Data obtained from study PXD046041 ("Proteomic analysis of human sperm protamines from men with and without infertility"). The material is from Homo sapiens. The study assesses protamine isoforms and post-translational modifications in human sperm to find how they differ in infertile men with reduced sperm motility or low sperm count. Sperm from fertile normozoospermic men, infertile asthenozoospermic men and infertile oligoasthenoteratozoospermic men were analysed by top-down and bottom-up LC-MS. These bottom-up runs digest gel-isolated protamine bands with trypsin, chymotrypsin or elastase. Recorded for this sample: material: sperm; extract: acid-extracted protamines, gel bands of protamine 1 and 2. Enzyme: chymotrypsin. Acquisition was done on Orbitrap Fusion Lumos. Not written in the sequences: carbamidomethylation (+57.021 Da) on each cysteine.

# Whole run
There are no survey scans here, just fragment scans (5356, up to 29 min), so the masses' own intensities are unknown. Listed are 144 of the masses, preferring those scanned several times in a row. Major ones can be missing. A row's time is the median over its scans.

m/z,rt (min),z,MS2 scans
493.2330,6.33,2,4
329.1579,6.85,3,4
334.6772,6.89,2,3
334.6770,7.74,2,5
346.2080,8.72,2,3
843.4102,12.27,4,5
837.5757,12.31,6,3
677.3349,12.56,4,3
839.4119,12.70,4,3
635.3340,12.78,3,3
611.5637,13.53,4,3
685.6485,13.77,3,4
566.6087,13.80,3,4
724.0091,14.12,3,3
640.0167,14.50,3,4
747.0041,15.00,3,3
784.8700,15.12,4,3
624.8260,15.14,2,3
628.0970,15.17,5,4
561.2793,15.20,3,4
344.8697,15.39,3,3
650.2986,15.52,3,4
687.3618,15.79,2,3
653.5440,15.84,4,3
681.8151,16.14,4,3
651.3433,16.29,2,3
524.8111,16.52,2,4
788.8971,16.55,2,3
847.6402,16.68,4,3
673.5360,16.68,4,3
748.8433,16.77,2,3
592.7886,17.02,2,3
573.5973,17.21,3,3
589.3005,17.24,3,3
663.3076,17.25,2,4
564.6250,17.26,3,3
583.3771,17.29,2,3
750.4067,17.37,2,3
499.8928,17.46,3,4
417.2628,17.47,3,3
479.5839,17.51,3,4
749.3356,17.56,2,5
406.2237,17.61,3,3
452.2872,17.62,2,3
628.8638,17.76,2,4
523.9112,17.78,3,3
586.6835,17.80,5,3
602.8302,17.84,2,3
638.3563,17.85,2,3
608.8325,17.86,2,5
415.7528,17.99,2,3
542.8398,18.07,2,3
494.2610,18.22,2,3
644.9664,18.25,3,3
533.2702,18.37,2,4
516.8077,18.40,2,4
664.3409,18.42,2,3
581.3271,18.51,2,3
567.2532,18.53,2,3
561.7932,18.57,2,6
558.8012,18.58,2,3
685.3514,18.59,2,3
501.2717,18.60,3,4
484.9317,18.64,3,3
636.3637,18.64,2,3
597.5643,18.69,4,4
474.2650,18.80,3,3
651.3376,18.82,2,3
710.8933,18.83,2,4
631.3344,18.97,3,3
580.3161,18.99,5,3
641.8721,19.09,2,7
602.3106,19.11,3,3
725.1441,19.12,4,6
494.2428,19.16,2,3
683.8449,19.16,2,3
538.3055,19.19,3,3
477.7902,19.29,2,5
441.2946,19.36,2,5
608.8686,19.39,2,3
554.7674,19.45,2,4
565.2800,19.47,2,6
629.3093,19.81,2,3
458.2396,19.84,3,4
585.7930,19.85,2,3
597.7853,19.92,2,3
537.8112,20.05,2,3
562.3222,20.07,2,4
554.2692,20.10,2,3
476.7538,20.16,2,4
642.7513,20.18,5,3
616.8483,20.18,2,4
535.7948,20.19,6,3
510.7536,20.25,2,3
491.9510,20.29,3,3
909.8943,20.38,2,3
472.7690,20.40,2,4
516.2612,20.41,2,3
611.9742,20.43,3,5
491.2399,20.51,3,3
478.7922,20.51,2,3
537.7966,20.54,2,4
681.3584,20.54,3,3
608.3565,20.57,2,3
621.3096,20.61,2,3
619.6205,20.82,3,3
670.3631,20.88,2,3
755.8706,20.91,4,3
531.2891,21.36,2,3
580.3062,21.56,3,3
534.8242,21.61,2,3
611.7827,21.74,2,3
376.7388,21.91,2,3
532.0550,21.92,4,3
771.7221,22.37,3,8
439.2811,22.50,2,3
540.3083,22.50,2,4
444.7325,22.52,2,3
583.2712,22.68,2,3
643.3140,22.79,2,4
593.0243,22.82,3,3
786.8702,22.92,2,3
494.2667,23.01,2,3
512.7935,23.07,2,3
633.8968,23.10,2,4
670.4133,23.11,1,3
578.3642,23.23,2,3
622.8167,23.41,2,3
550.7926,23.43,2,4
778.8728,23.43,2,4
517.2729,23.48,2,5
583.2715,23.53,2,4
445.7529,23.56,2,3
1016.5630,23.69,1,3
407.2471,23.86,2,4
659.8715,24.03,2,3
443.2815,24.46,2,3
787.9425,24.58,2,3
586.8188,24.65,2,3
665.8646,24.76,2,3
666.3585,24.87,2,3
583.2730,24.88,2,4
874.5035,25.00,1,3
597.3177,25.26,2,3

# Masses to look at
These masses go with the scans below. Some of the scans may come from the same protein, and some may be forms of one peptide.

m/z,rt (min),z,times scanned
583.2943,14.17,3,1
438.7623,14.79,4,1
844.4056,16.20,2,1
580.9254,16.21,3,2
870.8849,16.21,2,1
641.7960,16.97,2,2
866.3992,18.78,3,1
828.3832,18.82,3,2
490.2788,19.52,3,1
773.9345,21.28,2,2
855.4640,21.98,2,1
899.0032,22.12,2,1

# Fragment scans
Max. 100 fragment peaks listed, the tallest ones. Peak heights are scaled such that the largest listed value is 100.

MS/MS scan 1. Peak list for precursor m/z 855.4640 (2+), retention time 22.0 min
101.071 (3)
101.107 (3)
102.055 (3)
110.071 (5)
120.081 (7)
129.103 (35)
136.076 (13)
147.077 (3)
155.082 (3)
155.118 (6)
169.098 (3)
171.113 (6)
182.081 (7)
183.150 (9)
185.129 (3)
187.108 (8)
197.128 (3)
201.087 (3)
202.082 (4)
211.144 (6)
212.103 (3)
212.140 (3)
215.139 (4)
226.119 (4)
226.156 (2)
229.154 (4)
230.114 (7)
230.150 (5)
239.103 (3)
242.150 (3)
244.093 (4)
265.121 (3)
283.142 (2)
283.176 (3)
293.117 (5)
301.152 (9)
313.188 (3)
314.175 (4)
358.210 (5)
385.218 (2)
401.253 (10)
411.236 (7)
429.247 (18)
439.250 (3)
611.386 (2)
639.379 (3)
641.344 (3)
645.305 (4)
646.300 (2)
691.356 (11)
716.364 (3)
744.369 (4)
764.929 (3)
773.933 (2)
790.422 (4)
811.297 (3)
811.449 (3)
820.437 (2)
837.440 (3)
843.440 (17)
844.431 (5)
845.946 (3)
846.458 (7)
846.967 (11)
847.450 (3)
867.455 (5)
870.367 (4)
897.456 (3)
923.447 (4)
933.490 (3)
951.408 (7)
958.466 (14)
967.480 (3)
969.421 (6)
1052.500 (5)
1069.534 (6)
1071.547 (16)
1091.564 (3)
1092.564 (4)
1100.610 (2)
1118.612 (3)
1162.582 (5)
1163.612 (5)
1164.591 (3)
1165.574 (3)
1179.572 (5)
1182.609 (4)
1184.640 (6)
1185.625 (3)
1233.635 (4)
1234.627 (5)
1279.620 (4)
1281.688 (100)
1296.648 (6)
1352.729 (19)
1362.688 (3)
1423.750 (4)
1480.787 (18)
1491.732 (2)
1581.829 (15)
Fragment annotation:
101.107: a1
136.076: immonium Y
169.098: internal-AP
182.081: y1
183.150: internal-PI-CO
211.144: internal-PI
212.103: internal-TGA-H2O
212.140: b2-H2O
230.114: internal-TGA
230.150: b2
301.152: internal-TGAA
358.210: b4
401.253: a5
411.236: b5-H2O
429.247: b5
611.386: a7
639.379: b7
641.344: y11++
645.305: y5
744.369: y6
764.929: b15++
843.440: y7
846.458: prec-H2O++
846.967: prec-NH3++
958.466: y8
1071.547: y9
1184.640: y10
1281.688: y11
1352.729: y12
1423.750: y13
1480.787: y14
1581.829: y15
Top hit: KTGAAPIIDVVRSGYY
Match confidence: 0.99
Alternatives: nothing close

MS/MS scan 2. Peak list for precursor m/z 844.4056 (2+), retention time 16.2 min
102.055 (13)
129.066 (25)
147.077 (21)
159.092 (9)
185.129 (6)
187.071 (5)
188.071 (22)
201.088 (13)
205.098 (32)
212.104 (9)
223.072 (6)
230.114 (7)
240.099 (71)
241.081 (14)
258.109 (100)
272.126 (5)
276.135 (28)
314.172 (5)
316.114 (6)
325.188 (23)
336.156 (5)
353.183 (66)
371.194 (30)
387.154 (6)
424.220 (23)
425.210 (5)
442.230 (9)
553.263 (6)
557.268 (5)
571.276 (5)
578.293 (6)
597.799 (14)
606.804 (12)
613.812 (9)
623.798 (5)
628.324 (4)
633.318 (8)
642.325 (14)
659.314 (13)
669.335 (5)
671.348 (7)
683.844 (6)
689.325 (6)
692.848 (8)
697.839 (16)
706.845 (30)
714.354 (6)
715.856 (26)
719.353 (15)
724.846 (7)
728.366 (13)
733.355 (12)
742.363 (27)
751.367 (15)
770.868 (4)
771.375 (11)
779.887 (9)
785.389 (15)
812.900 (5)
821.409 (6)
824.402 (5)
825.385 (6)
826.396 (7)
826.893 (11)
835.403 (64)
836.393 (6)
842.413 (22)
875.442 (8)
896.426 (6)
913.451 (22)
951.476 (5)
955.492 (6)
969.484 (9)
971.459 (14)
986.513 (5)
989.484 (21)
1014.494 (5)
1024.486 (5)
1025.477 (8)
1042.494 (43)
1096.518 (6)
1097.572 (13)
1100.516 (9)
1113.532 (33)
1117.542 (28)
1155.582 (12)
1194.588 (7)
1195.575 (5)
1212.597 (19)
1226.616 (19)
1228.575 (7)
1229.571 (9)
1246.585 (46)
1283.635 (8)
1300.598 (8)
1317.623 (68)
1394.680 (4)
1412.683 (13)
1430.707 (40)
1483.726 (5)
Fragment annotation:
102.055: a1
159.092: immonium W
185.129: internal-LA
187.071: internal-DA
201.088: internal-AE
205.098: y1
230.114: a2
240.099: b2-H2O
241.081: b2-NH3
258.109: b2
272.126: internal-AEA
276.135: y2
314.172: internal-LAE
316.114: internal-DAE
353.183: b3-H2O
371.194: b3
387.154: internal-DAEA
424.220: b4-H2O
442.230: b4
553.263: b5-H2O
571.276: b5
597.799: b10-H2O++
606.804: b10++
623.798: y10++
633.318: b11-H2O++
642.325: b11++
659.314: y11++
697.839: b12-H2O++
706.845: b12++
715.856: y12++
733.355: b13-H2O++
742.363: b13++
771.375: y13-NH3++
779.887: y13++
835.403: prec-H2O++
875.442: y7
951.476: b8-H2O
969.484: b8
989.484: y8
1097.572: b9
1100.516: y9-NH3
1117.542: y9
1194.588: b10-H2O
1195.575: b10-NH3
1212.597: b10
1228.575: y10-H2O
1229.571: y10-H2O isotope
1246.585: y10
1283.635: b11
1300.598: y11-NH3
1317.623: y11
1394.680: b12-H2O
1412.683: b12
1430.707: y12
1483.726: b13
Top hit: EQLAEQNRKDAEAW
Match confidence: 0.99
Alternatives: nothing close

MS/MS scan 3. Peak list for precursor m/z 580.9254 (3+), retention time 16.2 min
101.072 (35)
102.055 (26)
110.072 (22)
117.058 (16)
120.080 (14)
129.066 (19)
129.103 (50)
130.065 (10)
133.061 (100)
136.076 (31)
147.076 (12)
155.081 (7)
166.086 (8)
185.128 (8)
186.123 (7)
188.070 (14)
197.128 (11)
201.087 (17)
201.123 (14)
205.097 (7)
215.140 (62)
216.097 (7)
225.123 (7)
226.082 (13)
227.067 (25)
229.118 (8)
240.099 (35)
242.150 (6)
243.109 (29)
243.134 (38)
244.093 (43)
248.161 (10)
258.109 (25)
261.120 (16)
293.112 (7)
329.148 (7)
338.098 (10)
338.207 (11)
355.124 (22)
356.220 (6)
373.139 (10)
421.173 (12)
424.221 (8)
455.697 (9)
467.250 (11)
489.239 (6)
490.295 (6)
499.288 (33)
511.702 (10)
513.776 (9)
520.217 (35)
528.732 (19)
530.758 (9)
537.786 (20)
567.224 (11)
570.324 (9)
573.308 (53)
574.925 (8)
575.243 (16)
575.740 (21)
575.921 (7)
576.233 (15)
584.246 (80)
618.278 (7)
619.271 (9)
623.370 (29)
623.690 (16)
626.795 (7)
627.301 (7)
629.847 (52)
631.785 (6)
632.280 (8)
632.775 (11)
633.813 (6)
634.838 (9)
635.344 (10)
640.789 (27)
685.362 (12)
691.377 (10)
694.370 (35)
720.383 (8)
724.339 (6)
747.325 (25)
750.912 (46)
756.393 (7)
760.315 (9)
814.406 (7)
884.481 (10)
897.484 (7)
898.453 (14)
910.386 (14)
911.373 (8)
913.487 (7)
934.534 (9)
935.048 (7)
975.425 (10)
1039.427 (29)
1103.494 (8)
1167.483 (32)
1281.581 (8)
Fragment annotation:
101.072: immonium Q
102.055: immonium E
133.061: y1
136.076: immonium Y
243.109: y2-H2O
244.093: y2-NH3
258.109: b4-NH3++
261.120: y2
329.148: internal-AEQ
373.139: y3-NH3
421.173: internal-QYE
455.697: b7++
511.702: b8-NH3++
520.217: b8++
574.925: prec-H2O+++
575.740: b9-NH3++
584.246: b9++
619.271: b5
631.785: b10-H2O++
632.280: b10-NH3++
640.789: b10++
747.325: b6
910.386: b7
975.425: b8-CH4SO
1039.427: b8
1103.494: b9-CH4SO
1167.483: b9
Top hit: NNM[+15.9949]RSQYEQLAEQN
Match confidence: 0.99
Alternatives: nothing close

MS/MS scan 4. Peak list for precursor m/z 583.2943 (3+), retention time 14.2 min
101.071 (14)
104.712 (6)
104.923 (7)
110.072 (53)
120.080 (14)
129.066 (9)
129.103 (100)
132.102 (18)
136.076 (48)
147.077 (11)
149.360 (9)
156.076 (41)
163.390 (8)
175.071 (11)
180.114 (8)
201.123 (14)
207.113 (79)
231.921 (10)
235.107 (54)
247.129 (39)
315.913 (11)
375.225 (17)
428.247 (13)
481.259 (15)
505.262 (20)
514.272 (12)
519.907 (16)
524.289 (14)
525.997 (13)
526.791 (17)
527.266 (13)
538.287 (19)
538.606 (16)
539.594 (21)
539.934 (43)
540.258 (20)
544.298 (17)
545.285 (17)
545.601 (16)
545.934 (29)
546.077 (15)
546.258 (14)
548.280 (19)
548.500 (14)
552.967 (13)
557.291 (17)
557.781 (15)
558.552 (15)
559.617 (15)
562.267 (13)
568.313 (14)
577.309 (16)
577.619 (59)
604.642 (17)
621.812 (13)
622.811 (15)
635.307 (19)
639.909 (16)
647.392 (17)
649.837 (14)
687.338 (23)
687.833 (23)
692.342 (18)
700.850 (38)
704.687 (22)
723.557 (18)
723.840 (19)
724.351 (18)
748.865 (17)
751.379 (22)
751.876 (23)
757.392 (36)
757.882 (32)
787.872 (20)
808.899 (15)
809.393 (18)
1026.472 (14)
Fragment annotation:
110.072: immonium H
132.102: y1
136.076: immonium Y
207.113: a2
235.107: b2
247.129: y2
375.225: y3
428.247: b7++
505.262: y12+++
548.280: b9-H2O++
557.291: b9++
559.617: y13+++
577.619: prec-NH3+++
621.812: b10++
635.307: y5
687.338: b11++
692.342: y11-NH3++
700.850: y11++
751.379: b12++
751.876: b12++ isotope
757.392: y12++
808.899: b13++
Top hit: AYLKKNHEEEMKDL
Match confidence: 0.99
Alternatives: nothing close

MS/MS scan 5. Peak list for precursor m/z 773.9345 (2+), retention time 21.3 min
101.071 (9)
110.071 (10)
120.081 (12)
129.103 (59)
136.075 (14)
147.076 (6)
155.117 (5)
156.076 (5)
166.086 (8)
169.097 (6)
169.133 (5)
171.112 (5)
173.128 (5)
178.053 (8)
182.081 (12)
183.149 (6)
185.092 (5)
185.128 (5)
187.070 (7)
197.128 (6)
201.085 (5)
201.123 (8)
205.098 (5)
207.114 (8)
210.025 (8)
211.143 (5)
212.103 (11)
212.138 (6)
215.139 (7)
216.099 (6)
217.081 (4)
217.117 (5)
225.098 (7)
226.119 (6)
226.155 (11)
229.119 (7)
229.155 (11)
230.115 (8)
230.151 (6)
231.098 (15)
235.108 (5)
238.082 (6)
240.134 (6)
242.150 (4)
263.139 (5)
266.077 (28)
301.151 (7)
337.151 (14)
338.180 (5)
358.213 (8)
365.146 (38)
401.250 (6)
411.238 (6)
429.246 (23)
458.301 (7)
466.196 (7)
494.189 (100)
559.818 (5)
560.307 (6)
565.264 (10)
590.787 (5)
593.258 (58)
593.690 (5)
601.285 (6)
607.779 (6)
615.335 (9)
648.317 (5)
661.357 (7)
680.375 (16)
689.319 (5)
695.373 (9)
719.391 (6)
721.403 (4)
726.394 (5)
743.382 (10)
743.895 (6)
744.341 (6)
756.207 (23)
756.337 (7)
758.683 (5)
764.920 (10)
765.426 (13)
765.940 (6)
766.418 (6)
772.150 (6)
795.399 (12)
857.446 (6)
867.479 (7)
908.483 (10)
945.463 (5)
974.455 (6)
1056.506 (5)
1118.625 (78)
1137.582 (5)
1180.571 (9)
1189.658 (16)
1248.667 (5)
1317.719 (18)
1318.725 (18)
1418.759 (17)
Relative to scan 1, this peptide measures about 163.06 Da lighter. Recurring here: scan 1's b2, b4, b5 and y1. Shifted by that mass, divided by the ion's charge: scan 1's y7 to 680.375 (y6 here), y8 to 795.399 (y7 here), y9 to 908.483 (y8 here), y11 to 1118.625 (y10 here), y11++ to 559.818 (y10++ here).
Fragment annotation:
136.075: immonium Y
182.081: y1
212.103: internal-TGA-H2O
212.138: b2-H2O
230.115: internal-TGA
230.151: b2
240.134: internal-AAP
301.151: internal-TGAA
358.213: b4
401.250: a5
411.238: b5-H2O
429.246: b5
559.818: y10++
680.375: y6
764.920: prec-H2O++
765.426: prec-NH3++
795.399: y7
908.483: y8
1118.625: y10
1189.658: y11
1317.719: y13
1318.725: y13 isotope
1418.759: y14
Top hit: KTGAAPIIDVVRSGY
Match confidence: 0.99
Alternatives: nothing close

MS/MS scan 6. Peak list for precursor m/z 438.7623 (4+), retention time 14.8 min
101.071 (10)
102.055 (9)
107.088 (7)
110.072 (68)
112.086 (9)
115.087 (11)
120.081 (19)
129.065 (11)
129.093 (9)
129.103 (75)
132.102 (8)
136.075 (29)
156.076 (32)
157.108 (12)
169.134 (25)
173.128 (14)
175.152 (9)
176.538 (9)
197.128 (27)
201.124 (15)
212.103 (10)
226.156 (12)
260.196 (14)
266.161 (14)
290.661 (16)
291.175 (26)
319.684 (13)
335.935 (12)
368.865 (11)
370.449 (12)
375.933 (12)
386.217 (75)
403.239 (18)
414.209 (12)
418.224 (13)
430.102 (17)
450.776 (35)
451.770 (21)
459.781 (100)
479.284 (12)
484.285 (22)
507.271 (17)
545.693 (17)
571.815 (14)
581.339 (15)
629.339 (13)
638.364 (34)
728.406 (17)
Fragment annotation:
101.071: immonium Q
110.072: immonium H
112.086: immonium R-NH3
132.102: y1
169.134: internal-PV-CO
197.128: internal-PV
226.156: internal-PK
260.196: y2
266.161: internal-HK
290.661: b5++
291.175: y5++
319.684: y6++
386.217: b3
403.239: b7++
450.776: b8-H2O++
459.781: b8++
484.285: y4
581.339: y5
638.364: y6
Top hit: RTQPPPKLPVGPSHKL
Match confidence: 0.99
Alternatives: nothing close

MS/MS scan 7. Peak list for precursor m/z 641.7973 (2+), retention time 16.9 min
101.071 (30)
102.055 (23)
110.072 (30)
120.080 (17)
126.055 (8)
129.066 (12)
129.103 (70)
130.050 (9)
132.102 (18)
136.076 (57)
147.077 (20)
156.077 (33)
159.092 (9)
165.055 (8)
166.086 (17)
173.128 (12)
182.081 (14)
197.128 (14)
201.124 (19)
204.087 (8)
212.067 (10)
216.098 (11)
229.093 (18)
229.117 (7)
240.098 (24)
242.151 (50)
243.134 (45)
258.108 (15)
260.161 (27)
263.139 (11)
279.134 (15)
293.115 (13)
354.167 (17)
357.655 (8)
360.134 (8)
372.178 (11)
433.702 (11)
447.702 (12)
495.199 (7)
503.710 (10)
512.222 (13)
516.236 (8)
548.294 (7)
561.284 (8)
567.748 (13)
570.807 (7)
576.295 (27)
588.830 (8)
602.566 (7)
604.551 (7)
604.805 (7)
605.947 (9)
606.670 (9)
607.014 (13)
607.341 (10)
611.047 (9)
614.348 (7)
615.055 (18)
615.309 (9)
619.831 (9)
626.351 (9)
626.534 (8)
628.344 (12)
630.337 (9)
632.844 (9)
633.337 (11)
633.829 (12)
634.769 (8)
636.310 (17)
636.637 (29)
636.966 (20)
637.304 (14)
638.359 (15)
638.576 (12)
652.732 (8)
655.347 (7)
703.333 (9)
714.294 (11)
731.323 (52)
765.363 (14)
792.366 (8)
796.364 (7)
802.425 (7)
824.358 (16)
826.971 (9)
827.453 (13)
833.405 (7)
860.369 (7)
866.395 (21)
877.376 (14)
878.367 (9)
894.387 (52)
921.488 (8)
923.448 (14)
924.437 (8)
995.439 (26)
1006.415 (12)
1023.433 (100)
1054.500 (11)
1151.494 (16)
Fragment annotation:
101.071: immonium Q
102.055: immonium E
132.102: y1
136.076: immonium Y
212.067: b2-NH3
229.093: b2
242.151: y2-H2O
243.134: y2-NH3
260.161: y2
357.655: b6-NH3++
360.134: b3
372.178: y3-NH3
447.702: b7++
503.710: b8-NH3++
512.222: b8++
516.236: b4
703.333: a6
714.294: b6-NH3
731.323: b6
866.395: a7
894.387: b7
923.448: y7
995.439: a8
1006.415: b8-NH3
1023.433: b8
1054.500: y8
1151.494: b9
Top hit: NNMRSQYEQL
Match confidence: 0.98
Alternatives: nothing close

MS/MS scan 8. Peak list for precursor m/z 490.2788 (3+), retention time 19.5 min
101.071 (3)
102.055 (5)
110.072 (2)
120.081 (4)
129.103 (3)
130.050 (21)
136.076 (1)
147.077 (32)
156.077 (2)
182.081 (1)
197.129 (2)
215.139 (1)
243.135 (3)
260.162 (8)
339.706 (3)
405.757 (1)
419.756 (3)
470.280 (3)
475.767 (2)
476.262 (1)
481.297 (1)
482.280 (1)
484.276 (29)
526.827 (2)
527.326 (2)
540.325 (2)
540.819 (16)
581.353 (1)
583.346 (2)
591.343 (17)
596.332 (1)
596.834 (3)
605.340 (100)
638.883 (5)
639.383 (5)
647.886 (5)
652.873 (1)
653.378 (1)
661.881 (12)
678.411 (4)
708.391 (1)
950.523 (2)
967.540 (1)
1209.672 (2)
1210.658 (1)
Fragment annotation:
101.071: immonium Q
102.055: immonium E
130.050: y1-NH3
147.077: y1
243.135: y2-NH3
260.162: y2
419.756: b7++
475.767: b8-NH3++
484.276: b8++
540.819: b9++
596.332: b10-H2O++
605.340: b10++
652.873: b11-H2O++
653.378: b11-H2O++ isotope
661.881: b11++
708.391: b6-NH3
950.523: b8-NH3
967.540: b8
1209.672: b10
Top hit: RRNVQALEIELQ
Match confidence: 0.90
Alternatives: nothing close

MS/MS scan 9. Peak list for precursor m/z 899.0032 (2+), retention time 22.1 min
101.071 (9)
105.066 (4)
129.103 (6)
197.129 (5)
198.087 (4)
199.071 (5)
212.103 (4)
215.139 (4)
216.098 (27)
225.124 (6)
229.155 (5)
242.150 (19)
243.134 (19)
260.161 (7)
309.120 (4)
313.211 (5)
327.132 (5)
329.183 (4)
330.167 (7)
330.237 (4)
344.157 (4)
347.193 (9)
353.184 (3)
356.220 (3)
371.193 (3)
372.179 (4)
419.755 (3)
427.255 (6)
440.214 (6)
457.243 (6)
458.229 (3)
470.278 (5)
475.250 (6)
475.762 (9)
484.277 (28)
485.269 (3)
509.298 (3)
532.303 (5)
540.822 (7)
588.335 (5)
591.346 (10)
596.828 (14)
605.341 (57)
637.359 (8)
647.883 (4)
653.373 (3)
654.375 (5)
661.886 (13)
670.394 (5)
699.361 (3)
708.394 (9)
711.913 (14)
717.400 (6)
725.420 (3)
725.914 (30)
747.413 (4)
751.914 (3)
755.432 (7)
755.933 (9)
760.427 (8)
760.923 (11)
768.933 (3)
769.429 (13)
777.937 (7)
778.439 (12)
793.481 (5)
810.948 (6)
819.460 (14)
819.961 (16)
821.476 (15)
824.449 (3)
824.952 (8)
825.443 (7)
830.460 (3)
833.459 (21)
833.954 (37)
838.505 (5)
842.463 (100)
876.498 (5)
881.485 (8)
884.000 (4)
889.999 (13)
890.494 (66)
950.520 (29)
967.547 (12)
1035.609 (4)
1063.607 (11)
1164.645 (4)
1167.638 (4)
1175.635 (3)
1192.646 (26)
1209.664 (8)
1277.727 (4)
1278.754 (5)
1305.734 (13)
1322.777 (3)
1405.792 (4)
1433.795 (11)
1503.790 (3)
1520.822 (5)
Relative to scan 8, the neutral mass is about 328.18 Da heavier. The peaks in common include scan 8's b7++, b8, b8++, b9++, b10, b10++ and b11++. Shifted by that mass: that scan's y1 to 475.250 (y4 here), y2 to 588.335 (y5 here).
Fragment annotation:
101.071: immonium Q
198.087: internal-QS-H2O
216.098: internal-QS
242.150: y2-H2O
243.134: y2-NH3
260.161: y2
313.211: b2
329.183: y3-H2O
330.167: y3-NH3
344.157: internal-QSQ
347.193: y3
353.184: internal-ELQ-H2O
356.220: internal-LEI
371.193: internal-ELQ
372.179: internal-EIE
419.755: b7++
427.255: b3
457.243: y4-H2O
458.229: y4-NH3
475.250: y4
475.762: b8-NH3++
484.277: b8++
509.298: b4-NH3
532.303: b9-NH3++
540.822: b9++
588.335: y5
596.828: b10-NH3++
605.341: b10++
637.359: b5-NH3
653.373: b11-NH3++
661.886: b11++
708.394: b6-NH3
717.400: b12-NH3++
725.420: b6
725.914: b12++
760.427: b13-H2O++
760.923: b13-NH3++
769.429: b13++
821.476: b7-NH3
824.449: b14-H2O++
824.952: b14-NH3++
830.460: y7
833.459: b14++
833.954: b14++ isotope
838.505: b7
889.999: prec-H2O++
890.494: prec-NH3++
950.520: b8-NH3
967.547: b8
1063.607: b9-NH3
1192.646: b10-NH3
1209.664: b10
1305.734: b11-NH3
1433.795: b12-NH3
1520.822: b13-NH3
Top hit: RRNVQALEIELQSQL
Match confidence: 0.99
Alternatives: nothing close

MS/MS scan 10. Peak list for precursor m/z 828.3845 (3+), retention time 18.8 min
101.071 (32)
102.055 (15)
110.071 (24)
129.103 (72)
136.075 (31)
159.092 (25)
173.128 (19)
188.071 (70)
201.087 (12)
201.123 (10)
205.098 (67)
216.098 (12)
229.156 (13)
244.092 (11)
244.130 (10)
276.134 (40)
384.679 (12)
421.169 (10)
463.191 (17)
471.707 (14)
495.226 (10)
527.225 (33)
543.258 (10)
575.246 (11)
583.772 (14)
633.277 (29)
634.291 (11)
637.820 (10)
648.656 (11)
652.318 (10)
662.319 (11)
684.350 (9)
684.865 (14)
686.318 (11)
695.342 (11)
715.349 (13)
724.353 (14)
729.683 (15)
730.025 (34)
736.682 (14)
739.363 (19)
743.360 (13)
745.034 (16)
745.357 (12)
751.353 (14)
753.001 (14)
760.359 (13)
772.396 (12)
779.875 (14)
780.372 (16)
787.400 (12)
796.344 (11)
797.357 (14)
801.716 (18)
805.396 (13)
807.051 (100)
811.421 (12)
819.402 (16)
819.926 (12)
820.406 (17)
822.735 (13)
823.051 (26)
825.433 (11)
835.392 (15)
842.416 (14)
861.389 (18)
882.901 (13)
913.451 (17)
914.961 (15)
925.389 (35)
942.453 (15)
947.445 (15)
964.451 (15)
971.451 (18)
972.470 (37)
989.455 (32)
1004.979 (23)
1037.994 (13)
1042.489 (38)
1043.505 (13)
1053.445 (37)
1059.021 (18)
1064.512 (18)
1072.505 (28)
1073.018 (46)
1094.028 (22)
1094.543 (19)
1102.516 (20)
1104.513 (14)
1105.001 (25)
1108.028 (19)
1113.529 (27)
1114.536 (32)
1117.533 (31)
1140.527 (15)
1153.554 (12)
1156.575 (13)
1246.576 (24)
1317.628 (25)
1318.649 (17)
Compared with scan 2, the neutral mass is about 795.34 Da heavier. Shared peaks include scan 2's y1, y2, y9, y10, y11 and y13++. Moved by the same mass, divided by the ion's charge: scan 2's b2 to 1053.445 (b8 here), b12++ to 1104.513 (b18++ here).
Fragment annotation:
101.071: immonium Q
102.055: immonium E
136.075: immonium Y
159.092: immonium W
201.087: b3-NH3++
205.098: y1
276.134: y2
421.169: internal-QYE
463.191: b7++
527.225: b8++
575.246: b9-NH3++
583.772: b9++
633.277: b5
779.875: y13++
780.372: y13++ isotope
796.344: b6
807.051: prec-CH4SO+++
835.392: y14-H2O++
861.389: b7-CH4SO
882.901: b14++
925.389: b7
971.451: y8-H2O
972.470: y8-NH3
1053.445: b8
1102.516: y18-H2O++
1104.513: b18++
1117.533: y9
1246.576: y10
1317.628: y11
Top hit: NM[+15.9949]RSQYEQLAEQNRKDAEAW
Match confidence: 0.99
Alternatives: nothing close

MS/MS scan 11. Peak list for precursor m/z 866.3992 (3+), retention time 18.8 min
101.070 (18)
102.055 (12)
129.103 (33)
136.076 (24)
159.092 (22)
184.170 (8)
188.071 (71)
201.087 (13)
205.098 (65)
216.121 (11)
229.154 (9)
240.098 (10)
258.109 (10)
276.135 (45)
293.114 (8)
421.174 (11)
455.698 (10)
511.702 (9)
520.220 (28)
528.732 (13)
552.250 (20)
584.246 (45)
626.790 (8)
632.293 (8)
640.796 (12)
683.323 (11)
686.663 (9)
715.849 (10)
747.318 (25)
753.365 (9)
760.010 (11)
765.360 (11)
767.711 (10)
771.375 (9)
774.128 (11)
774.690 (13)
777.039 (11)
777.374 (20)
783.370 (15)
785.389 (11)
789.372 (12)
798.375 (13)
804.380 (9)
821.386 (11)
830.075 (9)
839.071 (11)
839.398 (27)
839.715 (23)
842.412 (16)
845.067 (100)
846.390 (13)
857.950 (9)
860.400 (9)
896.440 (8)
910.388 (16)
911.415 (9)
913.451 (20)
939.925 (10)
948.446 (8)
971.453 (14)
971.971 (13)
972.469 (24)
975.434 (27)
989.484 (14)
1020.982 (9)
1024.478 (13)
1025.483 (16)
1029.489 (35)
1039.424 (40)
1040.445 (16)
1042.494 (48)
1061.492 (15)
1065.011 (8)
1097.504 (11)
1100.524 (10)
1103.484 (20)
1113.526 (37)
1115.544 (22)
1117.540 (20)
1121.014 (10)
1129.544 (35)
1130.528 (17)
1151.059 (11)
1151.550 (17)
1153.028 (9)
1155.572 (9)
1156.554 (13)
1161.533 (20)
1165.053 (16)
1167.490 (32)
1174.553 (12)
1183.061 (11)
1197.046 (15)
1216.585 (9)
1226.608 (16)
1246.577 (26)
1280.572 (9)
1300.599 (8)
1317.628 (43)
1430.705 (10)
Relative to scan 10, the neutral mass is about 114.04 Da heavier. The peaks in common include scan 10's y1, y2, y9, y10 and y11. Moved by the same mass, divided by the ion's charge: that scan's b5 to 747.318 (b6 here), b6 to 910.388 (b7 here), b7 to 1039.424 (b8 here), b7++ to 520.220 (b8++ here), b8 to 1167.490 (b9 here).
Fragment annotation:
101.070: immonium Q
102.055: immonium E
136.076: immonium Y
159.092: immonium W
205.098: y1
258.109: b4-NH3++
276.135: y2
421.174: internal-QYE
455.698: b7++
511.702: b8-NH3++
520.220: b8++
584.246: b9++
640.796: b10++
683.323: b6-CH4SO
715.849: y12++
747.318: b6
771.375: y13-NH3++
845.067: prec-CH4SO+++
846.390: b7-CH4SO
860.400: prec-H2O+++
910.388: b7
939.925: b15++
972.469: y8-NH3
975.434: b8-CH4SO
989.484: y8
1024.478: y17-H2O++
1039.424: b8
1061.492: b17++
1100.524: y9-NH3
1103.484: b9-CH4SO
1117.540: y9
1153.028: b19-NH3++
1161.533: b19++
1167.490: b9
1197.046: b20++
1246.577: y10
1280.572: b10
1300.599: y11-NH3
1317.628: y11
1430.705: y12
Top hit: NNM[+15.9949]RSQYEQLAEQNRKDAEAW
Match confidence: 0.99
Alternatives: nothing close

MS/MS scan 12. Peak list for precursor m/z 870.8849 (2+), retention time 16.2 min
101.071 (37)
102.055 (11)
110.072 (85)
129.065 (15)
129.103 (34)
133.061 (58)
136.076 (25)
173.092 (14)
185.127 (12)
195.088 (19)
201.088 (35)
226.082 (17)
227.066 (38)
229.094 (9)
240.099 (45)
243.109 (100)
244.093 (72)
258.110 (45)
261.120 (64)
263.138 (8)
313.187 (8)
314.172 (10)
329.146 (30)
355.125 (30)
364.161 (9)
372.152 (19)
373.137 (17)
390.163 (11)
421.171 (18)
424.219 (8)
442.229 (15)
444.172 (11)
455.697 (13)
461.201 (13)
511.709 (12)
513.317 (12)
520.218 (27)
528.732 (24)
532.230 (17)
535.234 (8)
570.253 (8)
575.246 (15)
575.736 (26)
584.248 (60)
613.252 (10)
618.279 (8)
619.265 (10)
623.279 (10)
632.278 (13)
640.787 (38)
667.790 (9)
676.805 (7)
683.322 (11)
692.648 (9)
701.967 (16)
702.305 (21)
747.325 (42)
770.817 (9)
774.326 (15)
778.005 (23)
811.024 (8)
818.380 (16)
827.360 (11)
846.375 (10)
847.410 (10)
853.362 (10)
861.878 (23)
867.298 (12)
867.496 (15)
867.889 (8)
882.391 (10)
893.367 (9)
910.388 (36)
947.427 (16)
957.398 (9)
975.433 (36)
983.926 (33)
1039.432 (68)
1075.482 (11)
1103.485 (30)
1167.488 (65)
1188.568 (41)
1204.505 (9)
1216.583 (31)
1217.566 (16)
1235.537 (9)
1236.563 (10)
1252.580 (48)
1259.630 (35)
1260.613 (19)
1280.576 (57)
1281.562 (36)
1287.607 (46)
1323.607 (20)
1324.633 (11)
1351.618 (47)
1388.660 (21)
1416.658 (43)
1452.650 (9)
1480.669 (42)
The same neutral mass as scan 3, in a different charge state and at about the same time. Shared peaks include that scan's b7++, b8, b8++, b9, b9++, b10++, y1 and y2.
Fragment annotation:
101.071: immonium Q
102.055: immonium E
133.061: y1
136.076: immonium Y
229.094: b2
243.109: y2-H2O
244.093: y2-NH3
261.120: y2
313.187: internal-QLA
314.172: internal-LAE
329.146: internal-AEQ
372.152: y3-H2O
373.137: y3-NH3
390.163: y3
421.171: internal-QYE
442.229: internal-EQLA
444.172: y4-NH3
455.697: b7++
461.201: y4
511.709: b8-NH3++
520.218: b8++
532.230: b4
575.246: b9-H2O++
575.736: b9-NH3++
584.248: b9++
619.265: b5
632.278: b10-NH3++
640.787: b10++
667.790: b11-NH3++
683.322: y11++
747.325: b6
861.878: prec-H2O++
882.391: a7
893.367: b7-NH3
910.388: b7
975.433: b8-CH4SO
1039.432: b8
1103.485: b9-CH4SO
1167.488: b9
1216.583: b10-CH4SO
1252.580: a10
1280.576: b10
1287.607: b11-CH4SO
1351.618: b11
1416.658: b12-CH4SO
1452.650: a12
1480.669: b12
Top hit: NNM[+15.9949]RSQYEQLAEQN
Match confidence: 0.99
Alternatives: nothing close

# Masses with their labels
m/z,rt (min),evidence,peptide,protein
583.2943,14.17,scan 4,AYLKKNHEEEMKDL,"KRT10 (or a close relative), a contaminant"
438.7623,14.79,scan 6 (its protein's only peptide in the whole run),RTQPPPKLPVGPSHKL,NDUFA7 (rests on one peptide)
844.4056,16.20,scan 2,EQLAEQNRKDAEAW,"KRT10 (or a close relative), a contaminant"
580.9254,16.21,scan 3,NNM[+15.9949]RSQYEQLAEQN,"KRT10 (or a close relative), a contaminant"
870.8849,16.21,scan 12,NNM[+15.9949]RSQYEQLAEQN,"KRT10 (or a close relative), a contaminant"
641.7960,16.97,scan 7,NNMRSQYEQL,"KRT10 (or a close relative), a contaminant"
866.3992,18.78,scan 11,NNM[+15.9949]RSQYEQLAEQNRKDAEAW,"KRT10 (or a close relative), a contaminant"
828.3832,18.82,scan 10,NM[+15.9949]RSQYEQLAEQNRKDAEAW,"KRT10 (or a close relative), a contaminant"
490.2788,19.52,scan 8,RRNVQALEIELQ,"KRT10 (or a close relative), a contaminant"
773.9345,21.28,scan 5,KTGAAPIIDVVRSGY,RPL27A
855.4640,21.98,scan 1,KTGAAPIIDVVRSGYY,RPL27A
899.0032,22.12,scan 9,RRNVQALEIELQSQL,"KRT10 (or a close relative), a contaminant"

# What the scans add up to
- Scans 1 and 5: 2 peptides of Large ribosomal subunit protein uL15 (RPL27A, P46776). These scans cover residues 94-109 of its 148 residues.
- Scans 2, 3, 4, 7, 8, 9, 10, 11 and 12: 8 peptides of Keratin, type I cytoskeletal 10 (KRT10, P13645), a common contaminant. These scans cover residues 281-294, 319-339 and 369-383 of its 584 residues.